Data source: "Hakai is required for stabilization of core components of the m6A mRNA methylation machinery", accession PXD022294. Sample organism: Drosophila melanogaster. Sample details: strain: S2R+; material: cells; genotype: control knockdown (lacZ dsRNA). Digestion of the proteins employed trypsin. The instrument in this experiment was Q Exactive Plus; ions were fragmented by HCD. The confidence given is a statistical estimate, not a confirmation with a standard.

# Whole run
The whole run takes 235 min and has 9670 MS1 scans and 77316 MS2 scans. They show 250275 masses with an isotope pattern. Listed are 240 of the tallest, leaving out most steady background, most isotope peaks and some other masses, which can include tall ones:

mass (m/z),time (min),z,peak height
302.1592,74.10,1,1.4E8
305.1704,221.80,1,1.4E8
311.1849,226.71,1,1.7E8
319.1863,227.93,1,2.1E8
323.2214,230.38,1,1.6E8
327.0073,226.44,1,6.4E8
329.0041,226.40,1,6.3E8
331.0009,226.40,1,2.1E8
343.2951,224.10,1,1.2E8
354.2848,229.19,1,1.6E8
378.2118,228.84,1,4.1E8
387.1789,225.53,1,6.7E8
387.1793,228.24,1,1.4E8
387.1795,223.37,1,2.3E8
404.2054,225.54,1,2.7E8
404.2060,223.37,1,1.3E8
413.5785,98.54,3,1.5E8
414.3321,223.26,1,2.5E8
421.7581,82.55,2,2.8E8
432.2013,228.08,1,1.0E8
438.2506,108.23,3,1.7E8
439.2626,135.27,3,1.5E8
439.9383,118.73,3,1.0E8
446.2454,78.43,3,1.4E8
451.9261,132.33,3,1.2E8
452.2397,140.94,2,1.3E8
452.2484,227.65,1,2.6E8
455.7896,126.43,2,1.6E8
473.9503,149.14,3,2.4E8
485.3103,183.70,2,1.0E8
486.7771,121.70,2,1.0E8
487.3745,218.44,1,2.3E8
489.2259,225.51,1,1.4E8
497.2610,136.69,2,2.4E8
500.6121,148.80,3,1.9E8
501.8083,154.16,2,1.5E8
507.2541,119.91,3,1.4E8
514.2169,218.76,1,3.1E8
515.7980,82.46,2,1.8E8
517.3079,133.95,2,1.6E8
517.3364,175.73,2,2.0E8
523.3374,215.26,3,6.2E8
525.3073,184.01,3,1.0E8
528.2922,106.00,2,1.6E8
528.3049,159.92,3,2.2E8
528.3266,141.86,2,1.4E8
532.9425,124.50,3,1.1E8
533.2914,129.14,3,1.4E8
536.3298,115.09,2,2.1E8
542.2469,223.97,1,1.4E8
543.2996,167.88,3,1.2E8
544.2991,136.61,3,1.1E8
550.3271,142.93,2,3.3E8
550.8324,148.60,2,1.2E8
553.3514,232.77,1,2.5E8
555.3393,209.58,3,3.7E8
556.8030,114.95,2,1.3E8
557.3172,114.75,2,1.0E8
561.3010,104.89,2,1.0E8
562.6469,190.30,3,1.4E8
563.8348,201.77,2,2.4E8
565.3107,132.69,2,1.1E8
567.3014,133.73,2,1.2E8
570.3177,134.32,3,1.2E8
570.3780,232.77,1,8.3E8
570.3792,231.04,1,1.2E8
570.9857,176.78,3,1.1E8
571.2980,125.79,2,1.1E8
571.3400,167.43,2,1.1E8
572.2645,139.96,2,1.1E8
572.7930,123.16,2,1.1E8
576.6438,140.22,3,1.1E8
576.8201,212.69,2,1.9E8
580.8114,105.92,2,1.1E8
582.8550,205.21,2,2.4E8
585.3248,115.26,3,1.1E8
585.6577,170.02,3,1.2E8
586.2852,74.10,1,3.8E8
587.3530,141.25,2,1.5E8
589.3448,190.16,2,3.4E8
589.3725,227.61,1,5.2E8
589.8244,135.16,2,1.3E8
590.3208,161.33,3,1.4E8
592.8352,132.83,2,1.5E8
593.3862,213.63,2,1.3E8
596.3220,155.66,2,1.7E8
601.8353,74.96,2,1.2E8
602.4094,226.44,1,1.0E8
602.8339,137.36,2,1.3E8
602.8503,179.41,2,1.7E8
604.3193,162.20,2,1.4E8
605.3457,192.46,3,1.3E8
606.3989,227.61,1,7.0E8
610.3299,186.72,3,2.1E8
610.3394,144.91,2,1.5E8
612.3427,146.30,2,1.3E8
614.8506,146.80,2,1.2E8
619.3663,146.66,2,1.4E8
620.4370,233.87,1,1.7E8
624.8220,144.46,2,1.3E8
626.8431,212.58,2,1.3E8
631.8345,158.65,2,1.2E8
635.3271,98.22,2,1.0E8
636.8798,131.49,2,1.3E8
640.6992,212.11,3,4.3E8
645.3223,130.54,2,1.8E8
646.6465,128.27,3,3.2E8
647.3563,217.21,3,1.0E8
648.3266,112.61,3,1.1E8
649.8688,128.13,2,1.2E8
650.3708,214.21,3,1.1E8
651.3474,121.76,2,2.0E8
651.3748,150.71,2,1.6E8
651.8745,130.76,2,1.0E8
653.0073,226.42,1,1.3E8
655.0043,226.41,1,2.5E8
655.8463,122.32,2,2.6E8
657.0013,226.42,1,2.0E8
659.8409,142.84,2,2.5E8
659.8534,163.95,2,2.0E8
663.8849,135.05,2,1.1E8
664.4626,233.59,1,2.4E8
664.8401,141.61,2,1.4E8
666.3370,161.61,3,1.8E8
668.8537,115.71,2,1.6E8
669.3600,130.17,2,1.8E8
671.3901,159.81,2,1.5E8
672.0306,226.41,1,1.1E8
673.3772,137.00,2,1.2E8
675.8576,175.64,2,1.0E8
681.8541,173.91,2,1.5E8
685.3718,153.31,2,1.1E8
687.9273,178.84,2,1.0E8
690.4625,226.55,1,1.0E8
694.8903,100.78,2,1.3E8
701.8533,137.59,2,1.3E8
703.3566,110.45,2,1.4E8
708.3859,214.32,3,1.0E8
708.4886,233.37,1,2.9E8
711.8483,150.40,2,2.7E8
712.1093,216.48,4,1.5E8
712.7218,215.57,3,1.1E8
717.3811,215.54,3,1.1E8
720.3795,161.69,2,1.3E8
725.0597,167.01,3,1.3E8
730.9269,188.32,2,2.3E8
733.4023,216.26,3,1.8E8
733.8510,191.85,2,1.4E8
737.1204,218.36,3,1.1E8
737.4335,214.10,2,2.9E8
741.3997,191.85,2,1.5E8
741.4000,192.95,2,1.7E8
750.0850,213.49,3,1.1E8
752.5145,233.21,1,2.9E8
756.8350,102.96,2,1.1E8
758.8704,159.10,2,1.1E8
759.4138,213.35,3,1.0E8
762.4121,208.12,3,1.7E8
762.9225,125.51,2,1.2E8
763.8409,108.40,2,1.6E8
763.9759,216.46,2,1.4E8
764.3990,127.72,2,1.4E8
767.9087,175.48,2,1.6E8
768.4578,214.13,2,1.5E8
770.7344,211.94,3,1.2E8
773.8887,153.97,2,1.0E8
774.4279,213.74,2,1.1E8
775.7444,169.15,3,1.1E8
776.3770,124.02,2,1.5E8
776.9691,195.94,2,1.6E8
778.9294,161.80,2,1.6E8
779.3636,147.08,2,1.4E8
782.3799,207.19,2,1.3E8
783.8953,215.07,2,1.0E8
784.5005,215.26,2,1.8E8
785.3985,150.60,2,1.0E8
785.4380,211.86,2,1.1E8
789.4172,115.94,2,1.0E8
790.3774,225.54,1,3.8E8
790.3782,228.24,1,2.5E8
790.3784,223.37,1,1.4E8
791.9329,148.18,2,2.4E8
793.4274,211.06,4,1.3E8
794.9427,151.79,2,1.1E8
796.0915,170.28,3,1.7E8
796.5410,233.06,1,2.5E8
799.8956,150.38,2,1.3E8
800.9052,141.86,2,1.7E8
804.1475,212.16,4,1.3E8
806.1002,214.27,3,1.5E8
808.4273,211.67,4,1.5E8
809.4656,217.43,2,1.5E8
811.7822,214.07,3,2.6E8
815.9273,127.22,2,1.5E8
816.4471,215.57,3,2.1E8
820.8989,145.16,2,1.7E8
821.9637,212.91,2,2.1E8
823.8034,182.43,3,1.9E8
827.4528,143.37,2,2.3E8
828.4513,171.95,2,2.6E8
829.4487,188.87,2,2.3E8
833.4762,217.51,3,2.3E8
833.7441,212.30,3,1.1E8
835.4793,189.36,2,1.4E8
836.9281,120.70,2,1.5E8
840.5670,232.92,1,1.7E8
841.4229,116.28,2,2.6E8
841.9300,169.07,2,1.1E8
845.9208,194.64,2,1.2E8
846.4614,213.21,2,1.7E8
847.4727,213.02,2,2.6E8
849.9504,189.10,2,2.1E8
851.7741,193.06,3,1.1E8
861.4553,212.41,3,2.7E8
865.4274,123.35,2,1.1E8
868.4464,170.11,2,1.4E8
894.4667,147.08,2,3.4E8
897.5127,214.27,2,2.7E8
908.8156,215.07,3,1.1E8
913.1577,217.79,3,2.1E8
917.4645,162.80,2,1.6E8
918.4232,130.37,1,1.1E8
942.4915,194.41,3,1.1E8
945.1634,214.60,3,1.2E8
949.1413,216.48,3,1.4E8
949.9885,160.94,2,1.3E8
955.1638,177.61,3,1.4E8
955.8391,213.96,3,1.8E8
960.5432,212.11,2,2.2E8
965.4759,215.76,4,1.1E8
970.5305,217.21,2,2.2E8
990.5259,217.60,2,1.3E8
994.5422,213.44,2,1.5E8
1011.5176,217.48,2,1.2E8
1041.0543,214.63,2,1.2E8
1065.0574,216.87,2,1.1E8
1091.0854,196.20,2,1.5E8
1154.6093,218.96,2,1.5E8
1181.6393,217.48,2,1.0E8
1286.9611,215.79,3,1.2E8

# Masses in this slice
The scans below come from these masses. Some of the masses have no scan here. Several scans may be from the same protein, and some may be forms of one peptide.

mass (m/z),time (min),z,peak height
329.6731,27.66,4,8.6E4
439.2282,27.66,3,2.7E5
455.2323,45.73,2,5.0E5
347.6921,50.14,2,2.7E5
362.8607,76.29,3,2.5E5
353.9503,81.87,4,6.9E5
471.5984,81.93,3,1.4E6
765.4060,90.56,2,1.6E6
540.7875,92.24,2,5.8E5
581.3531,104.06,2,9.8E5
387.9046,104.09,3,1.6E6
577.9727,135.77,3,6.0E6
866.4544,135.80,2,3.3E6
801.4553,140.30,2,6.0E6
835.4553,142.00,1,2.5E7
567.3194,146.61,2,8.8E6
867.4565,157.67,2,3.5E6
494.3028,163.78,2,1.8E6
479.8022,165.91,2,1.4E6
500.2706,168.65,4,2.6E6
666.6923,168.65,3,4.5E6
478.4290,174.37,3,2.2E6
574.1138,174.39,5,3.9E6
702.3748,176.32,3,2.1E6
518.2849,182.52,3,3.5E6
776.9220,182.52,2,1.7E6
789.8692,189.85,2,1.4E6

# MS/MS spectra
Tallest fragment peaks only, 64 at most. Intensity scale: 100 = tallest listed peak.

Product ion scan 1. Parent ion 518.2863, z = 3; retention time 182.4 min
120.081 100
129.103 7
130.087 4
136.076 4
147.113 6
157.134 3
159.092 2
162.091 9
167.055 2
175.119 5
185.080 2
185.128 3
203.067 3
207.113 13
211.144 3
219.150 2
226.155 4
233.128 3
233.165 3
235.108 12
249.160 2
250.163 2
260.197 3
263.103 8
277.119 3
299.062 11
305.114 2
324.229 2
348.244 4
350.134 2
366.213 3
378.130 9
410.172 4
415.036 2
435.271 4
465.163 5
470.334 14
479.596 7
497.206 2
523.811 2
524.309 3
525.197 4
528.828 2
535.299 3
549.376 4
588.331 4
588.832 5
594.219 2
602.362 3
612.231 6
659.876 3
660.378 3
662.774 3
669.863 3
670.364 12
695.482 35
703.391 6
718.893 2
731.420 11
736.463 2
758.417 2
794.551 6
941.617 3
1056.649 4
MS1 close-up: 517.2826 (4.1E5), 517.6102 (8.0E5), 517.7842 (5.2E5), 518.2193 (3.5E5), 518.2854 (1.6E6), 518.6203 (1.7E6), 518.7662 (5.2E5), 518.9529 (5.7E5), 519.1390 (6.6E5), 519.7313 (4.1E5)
Peptide: FSDFDFVPKPLLK (prob. 0.99)
From: Teneurin-m (Ten-m, O61307)
Annotated peaks:
mz,ion
120.08,immonium F
695.48,y6
470.33,y4
207.11,a2
235.11,b2
378.13,internal-DFD
263.10,internal-DF
129.10,y1-H2O
147.11,y1
794.55,y7
703.39,y12++
612.23,b5
465.16,internal-SDFD
549.38,internal-PKPLL
130.09,y1-NH3
348.24,y6++
226.16,internal-PK
410.17,internal-FDF
1056.65,y9
525.20,internal-DFDF
260.20,y2
941.62,y8
660.38,y11++ iso1
203.07,internal-SD
602.36,y10++
659.88,y11++
211.14,internal-PL
350.13,b3
594.22,b5-H2O
528.83,y9++
497.21,b4
324.23,internal-PLL

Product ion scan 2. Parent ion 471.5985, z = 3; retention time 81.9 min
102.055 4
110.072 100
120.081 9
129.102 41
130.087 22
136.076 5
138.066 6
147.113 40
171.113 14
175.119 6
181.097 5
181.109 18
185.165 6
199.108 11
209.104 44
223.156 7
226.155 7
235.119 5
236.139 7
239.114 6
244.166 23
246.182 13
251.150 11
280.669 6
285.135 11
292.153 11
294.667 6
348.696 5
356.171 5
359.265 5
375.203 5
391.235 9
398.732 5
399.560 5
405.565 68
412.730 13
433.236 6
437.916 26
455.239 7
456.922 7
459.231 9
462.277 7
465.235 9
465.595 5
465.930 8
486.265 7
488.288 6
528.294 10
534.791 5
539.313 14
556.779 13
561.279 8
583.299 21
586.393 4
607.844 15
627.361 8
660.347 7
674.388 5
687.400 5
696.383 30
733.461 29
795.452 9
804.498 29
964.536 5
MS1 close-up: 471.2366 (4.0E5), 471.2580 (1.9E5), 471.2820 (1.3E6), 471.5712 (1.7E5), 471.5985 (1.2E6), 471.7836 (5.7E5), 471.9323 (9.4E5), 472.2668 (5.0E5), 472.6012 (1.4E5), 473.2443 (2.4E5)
Peptide: TPHLVTHVHFPK (prob. 0.99)
From: Teneurin-m (Ten-m, O61307)
Annotated peaks:
mz,ion
110.07,immonium H
405.57,y10+++
129.10,y1-H2O
147.11,y1
437.92,y11+++
244.17,y2
130.09,y1-NH3
607.84,y10++
539.31,y9++
171.11,a2
199.11,b2
528.29,y4
391.24,y3
120.08,immonium F
627.36,y5
465.93,prec-H2O+++ iso1
226.16,y2-H2O
433.24,y7++
465.60,prec-H2O+++
181.10,b2-H2O
964.54,y8

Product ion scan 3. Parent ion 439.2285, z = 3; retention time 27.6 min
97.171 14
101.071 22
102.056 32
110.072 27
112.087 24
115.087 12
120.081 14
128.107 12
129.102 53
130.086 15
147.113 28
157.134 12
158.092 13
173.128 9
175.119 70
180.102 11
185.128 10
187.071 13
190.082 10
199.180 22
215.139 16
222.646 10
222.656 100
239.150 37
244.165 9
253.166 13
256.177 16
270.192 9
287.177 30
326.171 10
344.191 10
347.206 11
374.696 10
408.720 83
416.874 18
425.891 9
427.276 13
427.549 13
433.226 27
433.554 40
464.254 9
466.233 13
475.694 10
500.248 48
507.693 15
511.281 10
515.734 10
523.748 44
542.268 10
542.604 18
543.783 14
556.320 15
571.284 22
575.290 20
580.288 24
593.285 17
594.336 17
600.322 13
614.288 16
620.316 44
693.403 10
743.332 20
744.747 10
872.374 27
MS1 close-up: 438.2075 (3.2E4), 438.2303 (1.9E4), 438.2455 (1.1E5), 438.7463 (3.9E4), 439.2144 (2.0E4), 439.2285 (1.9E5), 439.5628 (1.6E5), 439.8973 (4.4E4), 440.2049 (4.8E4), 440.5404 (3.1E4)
Peptide: LRDDNEELRR (prob. 0.99)
From: Teneurin-m (Ten-m, O61307)
Annotated peaks:
mz,ion
222.66,y3++
408.72,y6++
175.12,y1
500.25,b4
523.75,y8++
433.55,prec-NH3+++
102.06,immonium E
287.18,y4++
433.23,prec-H2O+++
872.37,b7
112.09,immonium R-NH3
571.28,b9++
743.33,b6
593.29,y9-NH3++
614.29,b5
556.32,y4-NH3
427.28,y3-NH3
158.09,y1-NH3
466.23,y7++
253.17,b2-NH3
270.19,b2

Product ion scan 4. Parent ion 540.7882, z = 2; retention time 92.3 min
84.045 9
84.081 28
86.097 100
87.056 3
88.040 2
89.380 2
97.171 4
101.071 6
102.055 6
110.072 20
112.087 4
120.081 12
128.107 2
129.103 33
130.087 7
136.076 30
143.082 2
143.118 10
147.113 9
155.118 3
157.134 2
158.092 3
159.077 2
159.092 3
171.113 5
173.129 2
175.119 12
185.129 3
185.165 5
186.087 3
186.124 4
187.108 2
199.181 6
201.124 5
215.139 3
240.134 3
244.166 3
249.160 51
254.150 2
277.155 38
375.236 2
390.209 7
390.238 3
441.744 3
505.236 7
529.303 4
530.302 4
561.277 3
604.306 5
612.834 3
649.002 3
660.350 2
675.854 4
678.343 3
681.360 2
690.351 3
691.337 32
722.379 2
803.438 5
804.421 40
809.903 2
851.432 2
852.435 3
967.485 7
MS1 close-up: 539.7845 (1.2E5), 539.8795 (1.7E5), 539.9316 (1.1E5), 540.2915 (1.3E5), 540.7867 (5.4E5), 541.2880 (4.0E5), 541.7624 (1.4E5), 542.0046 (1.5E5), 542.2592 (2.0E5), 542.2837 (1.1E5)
Peptide: YLLNTDVSR (prob. 0.70); alternatively anything else (prob. 0.30)
From: Aminopeptidase (Dmel\CG11951, Q9VAM2), if the peptide is right
Annotated peaks:
mz,ion
86.10,immonium L/I
249.16,a2
804.42,y7
277.16,b2
691.34,y6
136.08,immonium Y
175.12,y1
112.09,immonium R-NH3
87.06,immonium N
390.24,b3
158.09,y1-NH3
187.11,internal-VS
88.04,immonium D

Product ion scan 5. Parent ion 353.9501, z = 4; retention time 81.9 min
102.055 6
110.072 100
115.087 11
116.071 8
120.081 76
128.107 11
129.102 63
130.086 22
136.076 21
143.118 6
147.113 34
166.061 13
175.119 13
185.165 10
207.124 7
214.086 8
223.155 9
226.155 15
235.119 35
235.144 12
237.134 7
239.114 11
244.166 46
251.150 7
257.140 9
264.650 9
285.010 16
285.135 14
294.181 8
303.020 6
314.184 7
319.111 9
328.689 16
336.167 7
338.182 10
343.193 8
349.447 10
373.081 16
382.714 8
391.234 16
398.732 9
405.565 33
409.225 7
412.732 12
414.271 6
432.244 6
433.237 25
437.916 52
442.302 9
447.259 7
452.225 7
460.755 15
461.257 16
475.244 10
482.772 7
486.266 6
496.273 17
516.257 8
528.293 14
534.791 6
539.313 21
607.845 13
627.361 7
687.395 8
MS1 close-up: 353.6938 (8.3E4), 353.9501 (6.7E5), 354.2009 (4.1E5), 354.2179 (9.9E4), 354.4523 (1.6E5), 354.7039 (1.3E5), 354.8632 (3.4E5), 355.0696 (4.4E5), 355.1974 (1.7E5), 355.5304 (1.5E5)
The same neutral mass as scan 2, at another charge and at about the same time. Shared peaks include that scan's y3, y4, y5, y7++, y9++, y10++, y10+++ and y11+++.
Peptide: TPHLVTHVHFPK (prob. 0.99)
From: Teneurin-m (Ten-m, O61307)
Annotated peaks:
mz,ion
110.07,immonium H
120.08,immonium F
129.10,y1-H2O
437.92,y11+++
244.17,y2
235.12,internal-PH
147.11,y1
405.57,y10+++
433.24,y7++
130.09,y1-NH3
539.31,y9++
391.23,y3
328.69,y11++++
226.16,y2-H2O
528.29,y4
285.14,internal-HF
607.85,y10++
239.11,internal-TH
349.45,prec-H2O++++
475.24,internal-THVH
338.18,internal-VTH
223.16,internal-HL-CO
257.14,internal-HF-CO
264.65,y4++
382.71,y6++
627.36,y5
251.15,internal-HL
336.17,b3
482.77,y8++
237.13,internal-HV
207.12,internal-PH-CO
314.18,y5++

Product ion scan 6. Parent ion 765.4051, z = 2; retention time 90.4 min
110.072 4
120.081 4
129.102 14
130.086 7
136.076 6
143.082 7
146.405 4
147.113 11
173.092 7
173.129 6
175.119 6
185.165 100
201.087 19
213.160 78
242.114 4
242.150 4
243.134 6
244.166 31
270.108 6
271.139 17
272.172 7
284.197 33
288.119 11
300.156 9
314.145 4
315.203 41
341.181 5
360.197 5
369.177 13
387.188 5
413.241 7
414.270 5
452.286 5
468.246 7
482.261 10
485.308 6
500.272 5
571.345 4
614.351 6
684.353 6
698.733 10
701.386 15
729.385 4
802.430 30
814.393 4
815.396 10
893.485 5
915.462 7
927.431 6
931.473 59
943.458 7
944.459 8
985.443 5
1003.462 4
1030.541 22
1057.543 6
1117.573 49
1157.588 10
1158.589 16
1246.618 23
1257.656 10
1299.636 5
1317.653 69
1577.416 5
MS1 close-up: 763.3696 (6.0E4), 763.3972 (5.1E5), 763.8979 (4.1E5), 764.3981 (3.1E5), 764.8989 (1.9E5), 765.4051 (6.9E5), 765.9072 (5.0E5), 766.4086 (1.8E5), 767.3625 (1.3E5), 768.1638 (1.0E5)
Peptide: IVAESVETSEAVAPK (prob. 0.99)
From: MYND-type zinc finger-containing chromatin reader Zmynd8 (Zmynd8, Q7KRS9)
Annotated peaks:
mz,ion
185.17,a2
213.16,b2
1317.65,y13
931.47,y9
1117.57,y11
315.20,y3
284.20,b3
244.17,y2
802.43,y8
1246.62,y12
1030.54,y10
201.09,internal-AE
701.39,y7
129.10,y1-H2O
288.12,internal-AES
147.11,y1
482.26,b5-H2O
300.16,internal-VAE
173.09,internal-AE-CO
130.09,y1-NH3
413.24,b4
614.35,y6
270.11,internal-AES-H2O
684.35,y7-NH3
485.31,y5
387.19,internal-VAES
414.27,y4
500.27,b5
1299.64,y13-H2O
242.15,internal-AVA

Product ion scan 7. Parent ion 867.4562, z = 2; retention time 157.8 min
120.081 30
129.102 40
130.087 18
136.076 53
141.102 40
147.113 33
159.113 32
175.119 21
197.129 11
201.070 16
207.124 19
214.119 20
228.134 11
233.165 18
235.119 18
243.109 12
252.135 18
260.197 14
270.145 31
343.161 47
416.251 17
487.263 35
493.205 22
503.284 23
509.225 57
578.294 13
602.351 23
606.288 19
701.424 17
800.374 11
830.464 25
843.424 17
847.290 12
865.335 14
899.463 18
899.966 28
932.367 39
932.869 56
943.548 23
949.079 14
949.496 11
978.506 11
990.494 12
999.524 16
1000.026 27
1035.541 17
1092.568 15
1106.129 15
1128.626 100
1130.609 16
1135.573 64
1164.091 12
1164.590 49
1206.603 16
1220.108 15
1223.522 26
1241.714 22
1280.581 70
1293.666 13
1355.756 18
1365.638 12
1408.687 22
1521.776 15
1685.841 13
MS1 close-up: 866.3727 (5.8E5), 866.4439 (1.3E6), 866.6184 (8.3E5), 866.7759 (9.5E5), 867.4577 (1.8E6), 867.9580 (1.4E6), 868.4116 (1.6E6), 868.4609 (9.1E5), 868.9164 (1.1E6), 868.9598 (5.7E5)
Peptide: YSQNLGQLEVVQDLK (prob. 0.99)
From: Teneurin-m (Ten-m, O61307)
Annotated peaks:
mz,ion
1128.63,y10
136.08,immonium Y
343.16,internal-VQD
129.10,y1-H2O
147.11,y1
830.46,y7
943.55,y8
602.35,y5
503.28,y4
493.21,b4
1241.71,y11
606.29,b5
1355.76,y12
130.09,y1-NH3
701.42,y6
260.20,y2
578.29,a5

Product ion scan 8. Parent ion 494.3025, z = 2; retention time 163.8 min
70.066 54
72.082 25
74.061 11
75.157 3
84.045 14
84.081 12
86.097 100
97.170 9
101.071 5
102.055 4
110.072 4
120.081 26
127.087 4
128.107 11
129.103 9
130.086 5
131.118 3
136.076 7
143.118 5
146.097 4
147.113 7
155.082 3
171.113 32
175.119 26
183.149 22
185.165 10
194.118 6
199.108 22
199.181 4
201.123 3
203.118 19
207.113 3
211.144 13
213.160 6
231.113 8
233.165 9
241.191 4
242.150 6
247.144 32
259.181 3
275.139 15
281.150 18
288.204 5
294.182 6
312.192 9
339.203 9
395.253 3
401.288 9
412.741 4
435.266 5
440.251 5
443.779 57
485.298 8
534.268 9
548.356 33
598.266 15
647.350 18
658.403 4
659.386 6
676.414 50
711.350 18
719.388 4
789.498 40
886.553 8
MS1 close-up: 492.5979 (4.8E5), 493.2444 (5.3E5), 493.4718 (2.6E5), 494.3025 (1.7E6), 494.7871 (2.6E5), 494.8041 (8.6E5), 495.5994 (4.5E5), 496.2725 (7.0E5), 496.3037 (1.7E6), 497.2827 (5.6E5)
Peptide: TPLQFLIR (prob. 0.99)
From: MYND-type zinc finger-containing chromatin reader Zmynd8 (Zmynd8, Q7KRS9)
Annotated peaks:
mz,ion
86.10,immonium L/I
443.78,y7++
70.07,immonium P
676.41,y5
789.50,y6
548.36,y4
171.11,a2
175.12,y1
120.08,immonium F
199.11,b2
183.15,internal-PL-CO
84.05,immonium Q-NH3
211.14,internal-PL
74.06,a1
401.29,y3
312.19,b3
339.20,internal-PLQ
485.30,prec-H2O++
886.55,y7
659.39,y5-NH3
294.18,b3-H2O
242.15,internal-LQ
288.20,y2
101.07,immonium Q
440.25,b4
435.27,y7-NH3++
395.25,y6++

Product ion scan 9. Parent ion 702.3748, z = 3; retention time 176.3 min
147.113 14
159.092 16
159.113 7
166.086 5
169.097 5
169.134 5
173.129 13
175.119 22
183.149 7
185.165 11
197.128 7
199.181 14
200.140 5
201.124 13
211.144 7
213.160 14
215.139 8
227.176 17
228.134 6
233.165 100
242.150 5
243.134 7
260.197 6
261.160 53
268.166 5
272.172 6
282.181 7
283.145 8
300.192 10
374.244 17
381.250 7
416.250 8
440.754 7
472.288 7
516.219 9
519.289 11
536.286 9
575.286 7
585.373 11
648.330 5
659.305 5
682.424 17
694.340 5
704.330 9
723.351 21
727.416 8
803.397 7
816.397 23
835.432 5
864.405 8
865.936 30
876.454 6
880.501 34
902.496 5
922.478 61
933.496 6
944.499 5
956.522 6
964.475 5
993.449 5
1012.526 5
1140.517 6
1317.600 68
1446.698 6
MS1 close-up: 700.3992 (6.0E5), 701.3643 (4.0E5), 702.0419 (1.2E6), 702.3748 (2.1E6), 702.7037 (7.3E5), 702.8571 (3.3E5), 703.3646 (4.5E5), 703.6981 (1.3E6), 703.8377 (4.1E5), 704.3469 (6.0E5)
Peptide: no reliable match
A peptide near this m/z would explain some peaks: YLHSLLIQFEDTEGSSIR, charge 3, m/z 703.36; its peaks: y1 175.12, y5 519.29, y6 648.33, b6 727.42, y8 864.41, y9 993.45, y10 1140.52

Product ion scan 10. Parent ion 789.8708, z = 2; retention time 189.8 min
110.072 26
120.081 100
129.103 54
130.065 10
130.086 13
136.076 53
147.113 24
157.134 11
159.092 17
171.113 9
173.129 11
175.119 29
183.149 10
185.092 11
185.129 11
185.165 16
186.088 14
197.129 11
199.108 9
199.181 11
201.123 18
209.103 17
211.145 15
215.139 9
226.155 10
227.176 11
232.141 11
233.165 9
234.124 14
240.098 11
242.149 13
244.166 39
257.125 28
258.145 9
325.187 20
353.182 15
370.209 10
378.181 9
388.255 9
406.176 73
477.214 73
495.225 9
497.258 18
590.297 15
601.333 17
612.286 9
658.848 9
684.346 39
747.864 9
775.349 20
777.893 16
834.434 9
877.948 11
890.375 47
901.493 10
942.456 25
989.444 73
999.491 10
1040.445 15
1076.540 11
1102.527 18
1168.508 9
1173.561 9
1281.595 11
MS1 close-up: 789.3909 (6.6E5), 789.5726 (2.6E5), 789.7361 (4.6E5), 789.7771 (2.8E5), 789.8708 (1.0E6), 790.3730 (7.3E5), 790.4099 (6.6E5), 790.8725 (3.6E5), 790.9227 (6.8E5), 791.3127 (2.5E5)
Peptide: (pyro)-QFFAIVDYDQHGR (prob. 0.99)
From: Teneurin-m (Ten-m, O61307)
Annotated peaks:
mz,ion
120.08,immonium F
477.21,b4
406.18,b3
989.44,y8
136.08,immonium Y
890.38,y7
175.12,y1
110.07,immonium H
775.35,y6
1102.53,y9
497.26,y4
590.30,b5
185.13,internal-AI
157.13,internal-AI-CO
232.14,y2
378.18,a3
495.23,y8++
1173.56,y10
612.29,y5
Probably co-isolated: QGALIASAM(ox)ILIQHTDQSC(nem)PK, charge 3, m/z 789.40; its peaks: y1 147.11, b2 186.09, y2 244.17, b3 257.13, b4 370.21, y8 1040.45, y9 1168.51, y10 1281.60

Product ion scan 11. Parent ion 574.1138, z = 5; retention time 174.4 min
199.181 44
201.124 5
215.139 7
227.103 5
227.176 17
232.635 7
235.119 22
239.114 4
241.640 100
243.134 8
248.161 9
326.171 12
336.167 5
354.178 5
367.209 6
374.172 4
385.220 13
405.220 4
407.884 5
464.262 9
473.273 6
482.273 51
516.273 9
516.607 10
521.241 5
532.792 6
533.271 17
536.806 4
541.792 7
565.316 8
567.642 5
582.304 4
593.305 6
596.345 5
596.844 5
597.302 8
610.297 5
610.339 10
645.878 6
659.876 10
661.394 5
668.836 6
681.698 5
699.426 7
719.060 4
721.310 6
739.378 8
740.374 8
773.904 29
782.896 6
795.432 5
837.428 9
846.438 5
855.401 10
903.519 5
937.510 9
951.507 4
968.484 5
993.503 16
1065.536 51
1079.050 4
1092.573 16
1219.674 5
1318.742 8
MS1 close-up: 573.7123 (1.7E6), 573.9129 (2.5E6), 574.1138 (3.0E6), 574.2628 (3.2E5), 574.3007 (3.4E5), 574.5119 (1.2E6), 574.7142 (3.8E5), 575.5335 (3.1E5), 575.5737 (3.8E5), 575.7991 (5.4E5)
Peptide: IIKDTKPEFFVPIDFHGGLIDPHTK with an M+2 precursor (prob. 0.99)
From: Teneurin-m (Ten-m, O61307)
Annotated peaks:
mz,ion
241.64,y4++
482.27,y4
199.18,a2
773.90,y14++
235.12,internal-PH
227.18,b2
385.22,y3
326.17,internal-PID
659.88,b11++
610.34,b10++
516.61,y14+++ iso1
464.26,y4-H2O
248.16,y2
937.51,y9
516.27,y14+++
837.43,y22+++
597.30,y5
1318.74,b11
232.64,y4-H2O++
668.84,y12++
367.21,y3-H2O
473.27,internal-KDTK
610.30,internal-PIDFH
1219.67,b10
521.24,internal-PEFF
407.88,y11+++
336.17,internal-PHT
227.10,internal-PE
536.81,b9++
374.17,internal-PEF
239.11,internal-HT
719.06,b19+++

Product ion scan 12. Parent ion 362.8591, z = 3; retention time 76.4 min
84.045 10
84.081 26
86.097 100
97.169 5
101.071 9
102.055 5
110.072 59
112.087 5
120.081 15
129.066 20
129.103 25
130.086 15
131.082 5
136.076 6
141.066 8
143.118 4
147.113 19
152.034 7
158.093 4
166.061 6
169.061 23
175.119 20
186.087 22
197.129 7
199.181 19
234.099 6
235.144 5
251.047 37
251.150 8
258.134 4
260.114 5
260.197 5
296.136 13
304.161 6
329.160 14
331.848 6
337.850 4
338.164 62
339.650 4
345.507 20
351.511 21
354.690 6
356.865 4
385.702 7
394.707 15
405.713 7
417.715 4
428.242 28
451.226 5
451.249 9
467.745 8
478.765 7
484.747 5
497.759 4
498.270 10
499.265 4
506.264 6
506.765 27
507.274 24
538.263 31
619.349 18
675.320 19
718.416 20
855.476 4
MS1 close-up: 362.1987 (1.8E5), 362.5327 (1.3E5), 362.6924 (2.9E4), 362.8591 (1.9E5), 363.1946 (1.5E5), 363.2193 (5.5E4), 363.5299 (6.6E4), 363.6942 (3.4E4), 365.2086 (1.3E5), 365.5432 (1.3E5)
Peptide: GQLIHSFER (prob. 0.90)
From: Teneurin-m (Ten-m, O61307)
Annotated peaks:
mz,ion
86.10,immonium L/I
338.16,y5++
110.07,immonium H
538.26,y4
506.77,y8-NH3++
169.06,b2-NH3
186.09,b2
175.12,y1
675.32,y5
394.71,y6++
120.08,immonium F
329.16,y5-H2O++
84.05,immonium E-H2O
101.07,immonium Q
451.25,y7++
251.15,internal-IH
385.70,y6-H2O++
304.16,y2
112.09,immonium R-NH3
451.23,y3
102.06,immonium E
158.09,a2

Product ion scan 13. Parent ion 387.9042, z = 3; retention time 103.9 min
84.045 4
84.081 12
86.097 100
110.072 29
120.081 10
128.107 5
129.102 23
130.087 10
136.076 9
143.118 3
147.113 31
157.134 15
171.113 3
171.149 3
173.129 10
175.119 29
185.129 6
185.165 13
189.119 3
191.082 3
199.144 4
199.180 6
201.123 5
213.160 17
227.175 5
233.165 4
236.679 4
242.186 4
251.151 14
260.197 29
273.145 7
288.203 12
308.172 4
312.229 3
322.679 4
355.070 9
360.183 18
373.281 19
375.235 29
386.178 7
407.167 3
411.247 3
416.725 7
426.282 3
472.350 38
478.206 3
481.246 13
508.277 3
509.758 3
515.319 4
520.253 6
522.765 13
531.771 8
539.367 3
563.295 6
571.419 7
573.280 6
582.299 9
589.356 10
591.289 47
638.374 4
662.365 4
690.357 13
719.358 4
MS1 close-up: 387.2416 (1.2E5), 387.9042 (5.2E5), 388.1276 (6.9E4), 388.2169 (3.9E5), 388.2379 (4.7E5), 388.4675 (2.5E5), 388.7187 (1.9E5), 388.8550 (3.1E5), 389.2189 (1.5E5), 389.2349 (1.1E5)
Peptide: LHGPDAVVIIK (prob. 0.99)
From: Teneurin-m (Ten-m, O61307)
Annotated peaks:
mz,ion
86.10,immonium L/I
591.29,b6
472.35,y4
147.11,y1
110.07,immonium H
260.20,y2
129.10,y1-H2O
373.28,y3
213.16,internal-VI
251.15,b2
690.36,b7
185.17,internal-VI-CO
84.08,immonium K-NH3
130.09,y1-NH3
571.42,y5
199.18,internal-II-CO
563.30,a6
520.25,b5
573.28,b6-H2O
227.18,internal-II
236.68,y4++
199.14,internal-VV
308.17,b3
662.37,a7
242.19,y2-H2O
171.15,internal-VV-CO
407.17,internal-HGPD
143.12,internal-AV-CO
171.11,internal-AV
312.23,internal-VVI
Probably co-isolated: NRDPVHLETLSIR, charge 4, m/z 388.22; its peaks: y1 175.12, y2 288.20, y3 375.24, b3 386.18, b5 582.30, b6 719.36

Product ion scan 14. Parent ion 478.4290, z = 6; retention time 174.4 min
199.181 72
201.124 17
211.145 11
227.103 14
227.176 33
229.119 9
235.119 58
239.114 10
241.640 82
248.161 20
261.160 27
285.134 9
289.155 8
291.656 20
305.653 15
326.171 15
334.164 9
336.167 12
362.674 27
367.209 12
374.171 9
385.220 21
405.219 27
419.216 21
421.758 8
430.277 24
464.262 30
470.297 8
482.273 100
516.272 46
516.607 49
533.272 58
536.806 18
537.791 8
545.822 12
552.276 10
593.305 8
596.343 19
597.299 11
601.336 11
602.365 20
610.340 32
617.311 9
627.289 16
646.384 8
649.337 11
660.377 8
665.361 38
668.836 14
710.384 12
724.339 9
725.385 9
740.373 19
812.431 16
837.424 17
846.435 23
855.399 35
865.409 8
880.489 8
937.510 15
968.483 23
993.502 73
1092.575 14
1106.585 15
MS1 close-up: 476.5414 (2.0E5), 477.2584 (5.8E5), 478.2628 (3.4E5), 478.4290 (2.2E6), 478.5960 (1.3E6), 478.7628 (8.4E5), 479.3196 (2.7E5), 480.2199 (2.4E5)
Peptide: IIKDTKPEFFVPIDFHGGLIDPHTK with an M+1 precursor (prob. 0.99)
From: Teneurin-m (Ten-m, O61307)
Annotated peaks:
mz,ion
482.27,y4
241.64,y4++
199.18,a2
235.12,internal-PH
516.61,y14+++ iso1
516.27,y14+++
227.18,b2
610.34,b10++
464.26,y4-H2O
385.22,y3
419.22,y22^6
248.16,y2
536.81,b9++
201.12,internal-ID-CO
837.42,y22+++
937.51,y9
326.17,internal-PID
668.84,y12++
227.10,internal-PE
336.17,internal-PHT
710.38,y6
367.21,y3-H2O
597.30,y5
211.15,internal-PI
601.34,b10-H2O++
239.11,internal-HT
725.39,y13++
285.13,internal-FH
374.17,internal-PEF
229.12,internal-ID
470.30,b4
880.49,y8
537.79,y10++

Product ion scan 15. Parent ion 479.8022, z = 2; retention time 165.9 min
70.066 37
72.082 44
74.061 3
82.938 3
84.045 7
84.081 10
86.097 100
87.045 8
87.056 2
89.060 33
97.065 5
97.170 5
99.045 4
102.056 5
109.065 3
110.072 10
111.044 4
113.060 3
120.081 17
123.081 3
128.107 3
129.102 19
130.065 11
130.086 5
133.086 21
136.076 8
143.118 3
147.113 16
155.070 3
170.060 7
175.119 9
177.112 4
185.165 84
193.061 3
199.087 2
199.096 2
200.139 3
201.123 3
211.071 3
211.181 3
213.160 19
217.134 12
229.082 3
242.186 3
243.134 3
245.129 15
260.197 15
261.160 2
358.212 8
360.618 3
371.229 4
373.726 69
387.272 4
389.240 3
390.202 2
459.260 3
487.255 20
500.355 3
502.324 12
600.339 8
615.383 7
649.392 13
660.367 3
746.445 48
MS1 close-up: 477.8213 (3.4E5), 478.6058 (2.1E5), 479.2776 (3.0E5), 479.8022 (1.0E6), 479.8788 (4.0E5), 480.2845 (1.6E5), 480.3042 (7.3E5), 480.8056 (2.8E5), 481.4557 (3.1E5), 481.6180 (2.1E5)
Peptide: VIPFIEIK (prob. 0.99)
From: MYND-type zinc finger-containing chromatin reader Zmynd8 (Zmynd8, Q7KRS9)
Annotated peaks:
mz,ion
86.10,immonium L/I
185.17,a2
373.73,y6++
746.45,y6
72.08,immonium V
70.07,immonium P
487.26,internal-PFIE
129.10,y1-H2O
213.16,b2
120.08,immonium F
147.11,y1
260.20,y2
245.13,internal-PF
649.39,y5
502.32,y4
217.13,internal-PF-CO
84.08,immonium K-NH3
358.21,internal-IPF
600.34,internal-PFIEI
84.05,immonium E-H2O
130.09,y1-NH3
102.06,immonium E
371.23,y3-H2O
389.24,y3
243.13,internal-IE
242.19,y2-H2O
390.20,internal-FIE
261.16,internal-FI

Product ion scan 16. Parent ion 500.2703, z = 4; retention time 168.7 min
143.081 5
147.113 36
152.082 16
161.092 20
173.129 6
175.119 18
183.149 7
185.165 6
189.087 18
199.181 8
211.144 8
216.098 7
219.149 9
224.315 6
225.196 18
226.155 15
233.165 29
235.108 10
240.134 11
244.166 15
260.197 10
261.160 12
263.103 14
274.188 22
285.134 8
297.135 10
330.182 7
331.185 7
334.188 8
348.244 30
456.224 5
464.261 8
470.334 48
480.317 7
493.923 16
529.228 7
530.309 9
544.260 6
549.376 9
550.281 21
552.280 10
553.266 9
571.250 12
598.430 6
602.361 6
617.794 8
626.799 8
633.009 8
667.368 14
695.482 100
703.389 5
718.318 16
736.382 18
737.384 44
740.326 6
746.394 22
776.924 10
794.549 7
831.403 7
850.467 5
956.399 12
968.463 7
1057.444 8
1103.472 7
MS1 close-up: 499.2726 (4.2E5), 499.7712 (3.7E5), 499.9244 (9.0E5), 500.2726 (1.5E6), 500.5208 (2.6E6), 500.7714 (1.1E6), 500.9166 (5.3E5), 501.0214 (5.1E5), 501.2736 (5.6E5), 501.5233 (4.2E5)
Compared with scan 1, this peptide measures about 445.22 Da heavier. Shared peaks include scan 1's y1, y2, y4, y6, y6++, y7, y10++ and y12++. Moved by the same mass: scan 1's b5 to 1057.44 (b9 here).
Peptide: TSEKFSDFDFVPKPLLK (prob. 0.99)
From: Teneurin-m (Ten-m, O61307)
Annotated peaks:
mz,ion
695.48,y6
470.33,y4
147.11,y1
348.24,y6++
161.09,a2
189.09,b2
260.20,y2
776.92,y13++
549.38,internal-PKPLL
1057.44,b9
633.01,y16+++
794.55,y7
529.23,b9++
602.36,y10++
598.43,y5
703.39,y12++

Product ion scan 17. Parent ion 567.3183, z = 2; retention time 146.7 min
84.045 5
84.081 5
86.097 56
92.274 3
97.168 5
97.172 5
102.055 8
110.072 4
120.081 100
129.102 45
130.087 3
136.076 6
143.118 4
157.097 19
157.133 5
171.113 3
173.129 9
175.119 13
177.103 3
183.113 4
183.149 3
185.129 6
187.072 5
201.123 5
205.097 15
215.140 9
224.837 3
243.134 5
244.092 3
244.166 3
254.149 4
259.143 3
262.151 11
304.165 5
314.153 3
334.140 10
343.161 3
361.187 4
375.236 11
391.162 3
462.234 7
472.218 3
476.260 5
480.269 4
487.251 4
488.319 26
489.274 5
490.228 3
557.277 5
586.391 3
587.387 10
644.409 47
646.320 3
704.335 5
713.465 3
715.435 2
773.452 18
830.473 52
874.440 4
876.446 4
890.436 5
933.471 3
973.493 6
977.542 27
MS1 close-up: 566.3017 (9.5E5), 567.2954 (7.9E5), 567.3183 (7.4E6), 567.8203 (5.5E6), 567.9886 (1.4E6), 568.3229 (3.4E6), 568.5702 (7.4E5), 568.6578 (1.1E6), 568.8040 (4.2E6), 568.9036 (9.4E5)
Peptide: GVFGEGVLLSR (prob. 0.99)
From: Teneurin-m (Ten-m, O61307)
Annotated peaks:
mz,ion
120.08,immonium F
86.10,immonium L/I
830.47,y8
644.41,y6
129.10,a2
977.54,y9
488.32,y4
157.10,b2
773.45,y7
205.10,internal-FG
175.12,y1
262.15,y2
375.24,y3
587.39,y5
334.14,internal-FGE
173.13,internal-LS-CO
102.06,immonium E
462.23,a5
201.12,internal-LS
84.05,immonium E-H2O
489.27,y9++
304.17,b3
187.07,internal-GE
183.11,internal-LS-H2O
361.19,b4
480.27,y9-H2O++
490.23,b5
472.22,b5-H2O
343.16,internal-GEGV
646.32,b7
177.10,internal-FG-CO
244.09,internal-GEG
391.16,internal-FGEG

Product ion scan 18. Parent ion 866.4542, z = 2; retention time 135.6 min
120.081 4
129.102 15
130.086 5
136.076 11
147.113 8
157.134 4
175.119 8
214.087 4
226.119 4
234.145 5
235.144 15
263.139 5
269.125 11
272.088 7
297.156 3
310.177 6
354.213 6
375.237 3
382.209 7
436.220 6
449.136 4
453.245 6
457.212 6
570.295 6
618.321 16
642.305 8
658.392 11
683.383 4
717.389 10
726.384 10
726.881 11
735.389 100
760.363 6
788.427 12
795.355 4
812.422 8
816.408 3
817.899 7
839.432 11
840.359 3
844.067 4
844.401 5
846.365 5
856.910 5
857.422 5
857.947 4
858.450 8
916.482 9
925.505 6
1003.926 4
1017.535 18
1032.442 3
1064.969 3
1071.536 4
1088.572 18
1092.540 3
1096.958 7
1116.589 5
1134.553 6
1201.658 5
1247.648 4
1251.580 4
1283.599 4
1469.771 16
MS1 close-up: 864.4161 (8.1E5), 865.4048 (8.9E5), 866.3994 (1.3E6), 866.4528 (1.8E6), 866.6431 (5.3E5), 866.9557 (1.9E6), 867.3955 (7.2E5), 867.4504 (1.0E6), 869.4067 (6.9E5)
Peptide: YVPGNLATQAVGGELSR (prob. 0.99)
From: MYND-type zinc finger-containing chromatin reader Zmynd8 (Zmynd8, Q7KRS9)
Annotated peaks:
mz,ion
735.39,y15++
1088.57,y11
1017.54,y10
1469.77,y15
618.32,y6
235.14,a2
788.43,y8
726.88,y15-NH3++
136.08,immonium Y
269.13,internal-PGN
726.38,y15-H2O++
717.39,y7
916.48,y9
858.45,prec-NH3++ iso1
175.12,y1
382.21,internal-PGNL
453.25,internal-PGNLA
1201.66,y12
263.14,b2
857.95,prec-NH3++
1071.54,y11-NH3
375.24,y3

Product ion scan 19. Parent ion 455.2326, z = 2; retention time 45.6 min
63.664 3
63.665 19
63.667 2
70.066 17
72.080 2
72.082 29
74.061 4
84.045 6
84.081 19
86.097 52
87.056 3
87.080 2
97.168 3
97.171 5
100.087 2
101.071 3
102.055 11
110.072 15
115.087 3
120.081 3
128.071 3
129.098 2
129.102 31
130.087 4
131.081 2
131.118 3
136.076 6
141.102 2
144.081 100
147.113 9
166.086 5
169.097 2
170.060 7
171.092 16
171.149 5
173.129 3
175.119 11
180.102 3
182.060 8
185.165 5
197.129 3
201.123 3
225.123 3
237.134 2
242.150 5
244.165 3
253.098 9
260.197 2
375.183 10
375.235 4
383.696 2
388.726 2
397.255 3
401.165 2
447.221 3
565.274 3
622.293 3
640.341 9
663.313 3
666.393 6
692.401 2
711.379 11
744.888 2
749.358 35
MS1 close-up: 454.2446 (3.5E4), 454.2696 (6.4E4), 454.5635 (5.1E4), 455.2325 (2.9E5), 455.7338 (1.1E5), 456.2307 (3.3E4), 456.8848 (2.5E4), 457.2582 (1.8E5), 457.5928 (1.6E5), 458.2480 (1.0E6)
Peptide: no confident match

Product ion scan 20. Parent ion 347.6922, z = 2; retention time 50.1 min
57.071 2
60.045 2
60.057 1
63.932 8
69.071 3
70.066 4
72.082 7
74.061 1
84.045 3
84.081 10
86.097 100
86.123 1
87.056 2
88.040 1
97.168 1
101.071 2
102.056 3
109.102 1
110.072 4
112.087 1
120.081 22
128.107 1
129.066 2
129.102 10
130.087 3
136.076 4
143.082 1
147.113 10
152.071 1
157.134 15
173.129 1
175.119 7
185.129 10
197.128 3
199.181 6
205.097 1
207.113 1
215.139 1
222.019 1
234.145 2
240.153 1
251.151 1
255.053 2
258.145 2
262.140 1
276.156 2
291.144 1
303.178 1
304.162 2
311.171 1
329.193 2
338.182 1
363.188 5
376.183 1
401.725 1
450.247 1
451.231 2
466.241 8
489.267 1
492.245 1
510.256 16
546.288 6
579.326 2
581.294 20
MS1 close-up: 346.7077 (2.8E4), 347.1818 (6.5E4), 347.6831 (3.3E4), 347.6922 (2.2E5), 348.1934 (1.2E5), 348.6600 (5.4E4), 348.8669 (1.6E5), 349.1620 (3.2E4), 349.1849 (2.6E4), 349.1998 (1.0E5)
Peptide: no peptide assigned

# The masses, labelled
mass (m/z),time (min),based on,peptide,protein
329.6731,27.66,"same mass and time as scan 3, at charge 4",LRDDNEELRR,Ten-m
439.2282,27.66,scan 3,LRDDNEELRR,Ten-m
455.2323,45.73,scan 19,unlabelled,-
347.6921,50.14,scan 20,unlabelled,-
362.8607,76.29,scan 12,GQLIHSFER,Ten-m
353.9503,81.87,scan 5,TPHLVTHVHFPK,Ten-m
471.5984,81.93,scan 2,TPHLVTHVHFPK,Ten-m
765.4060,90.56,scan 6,IVAESVETSEAVAPK,Zmynd8
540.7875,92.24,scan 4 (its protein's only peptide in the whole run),YLLNTDVSR (uncertain),"Aminopeptidase (Q9VAM2), if the peptide is right (rests on one peptide)"
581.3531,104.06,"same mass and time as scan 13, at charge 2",LHGPDAVVIIK,Ten-m
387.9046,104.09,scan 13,LHGPDAVVIIK,Ten-m
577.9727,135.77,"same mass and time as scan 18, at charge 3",YVPGNLATQAVGGELSR,Zmynd8
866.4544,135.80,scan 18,YVPGNLATQAVGGELSR,Zmynd8
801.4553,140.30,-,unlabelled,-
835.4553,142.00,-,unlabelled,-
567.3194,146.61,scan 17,GVFGEGVLLSR,Ten-m
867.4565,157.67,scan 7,YSQNLGQLEVVQDLK,Ten-m
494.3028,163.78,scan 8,TPLQFLIR,Zmynd8
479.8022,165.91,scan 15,VIPFIEIK,Zmynd8
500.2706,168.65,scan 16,TSEKFSDFDFVPKPLLK,Ten-m
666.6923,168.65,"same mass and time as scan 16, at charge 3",TSEKFSDFDFVPKPLLK,Ten-m
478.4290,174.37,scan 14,IIKDTKPEFFVPIDFHGGLIDPHTK with an M+1 precursor,Ten-m
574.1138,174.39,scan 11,IIKDTKPEFFVPIDFHGGLIDPHTK with an M+2 precursor,Ten-m
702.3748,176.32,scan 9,unlabelled,-
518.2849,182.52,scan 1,FSDFDFVPKPLLK,Ten-m
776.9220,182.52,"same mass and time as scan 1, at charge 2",FSDFDFVPKPLLK,Ten-m
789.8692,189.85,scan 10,(pyro)-QFFAIVDYDQHGR,Ten-m

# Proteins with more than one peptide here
- Scans 1, 2, 3, 5, 7, 10, 11, 12, 13, 14, 16 and 17: 10 peptides of Teneurin-m (Ten-m, O61307). These scans cover residues 2070-2084, 2101-2113, 2233-2241, 2276-2287, 2344-2368, 2478-2494, 2511-2521, 2574-2583 and 2608-2618 of its 2731 residues.
- Scans 6, 8, 15 and 18: 4 peptides of MYND-type zinc finger-containing chromatin reader Zmynd8 (Zmynd8, Q7KRS9). These scans cover residues 146-162, 653-660, 744-758 and 911-918 of its 1664 residues.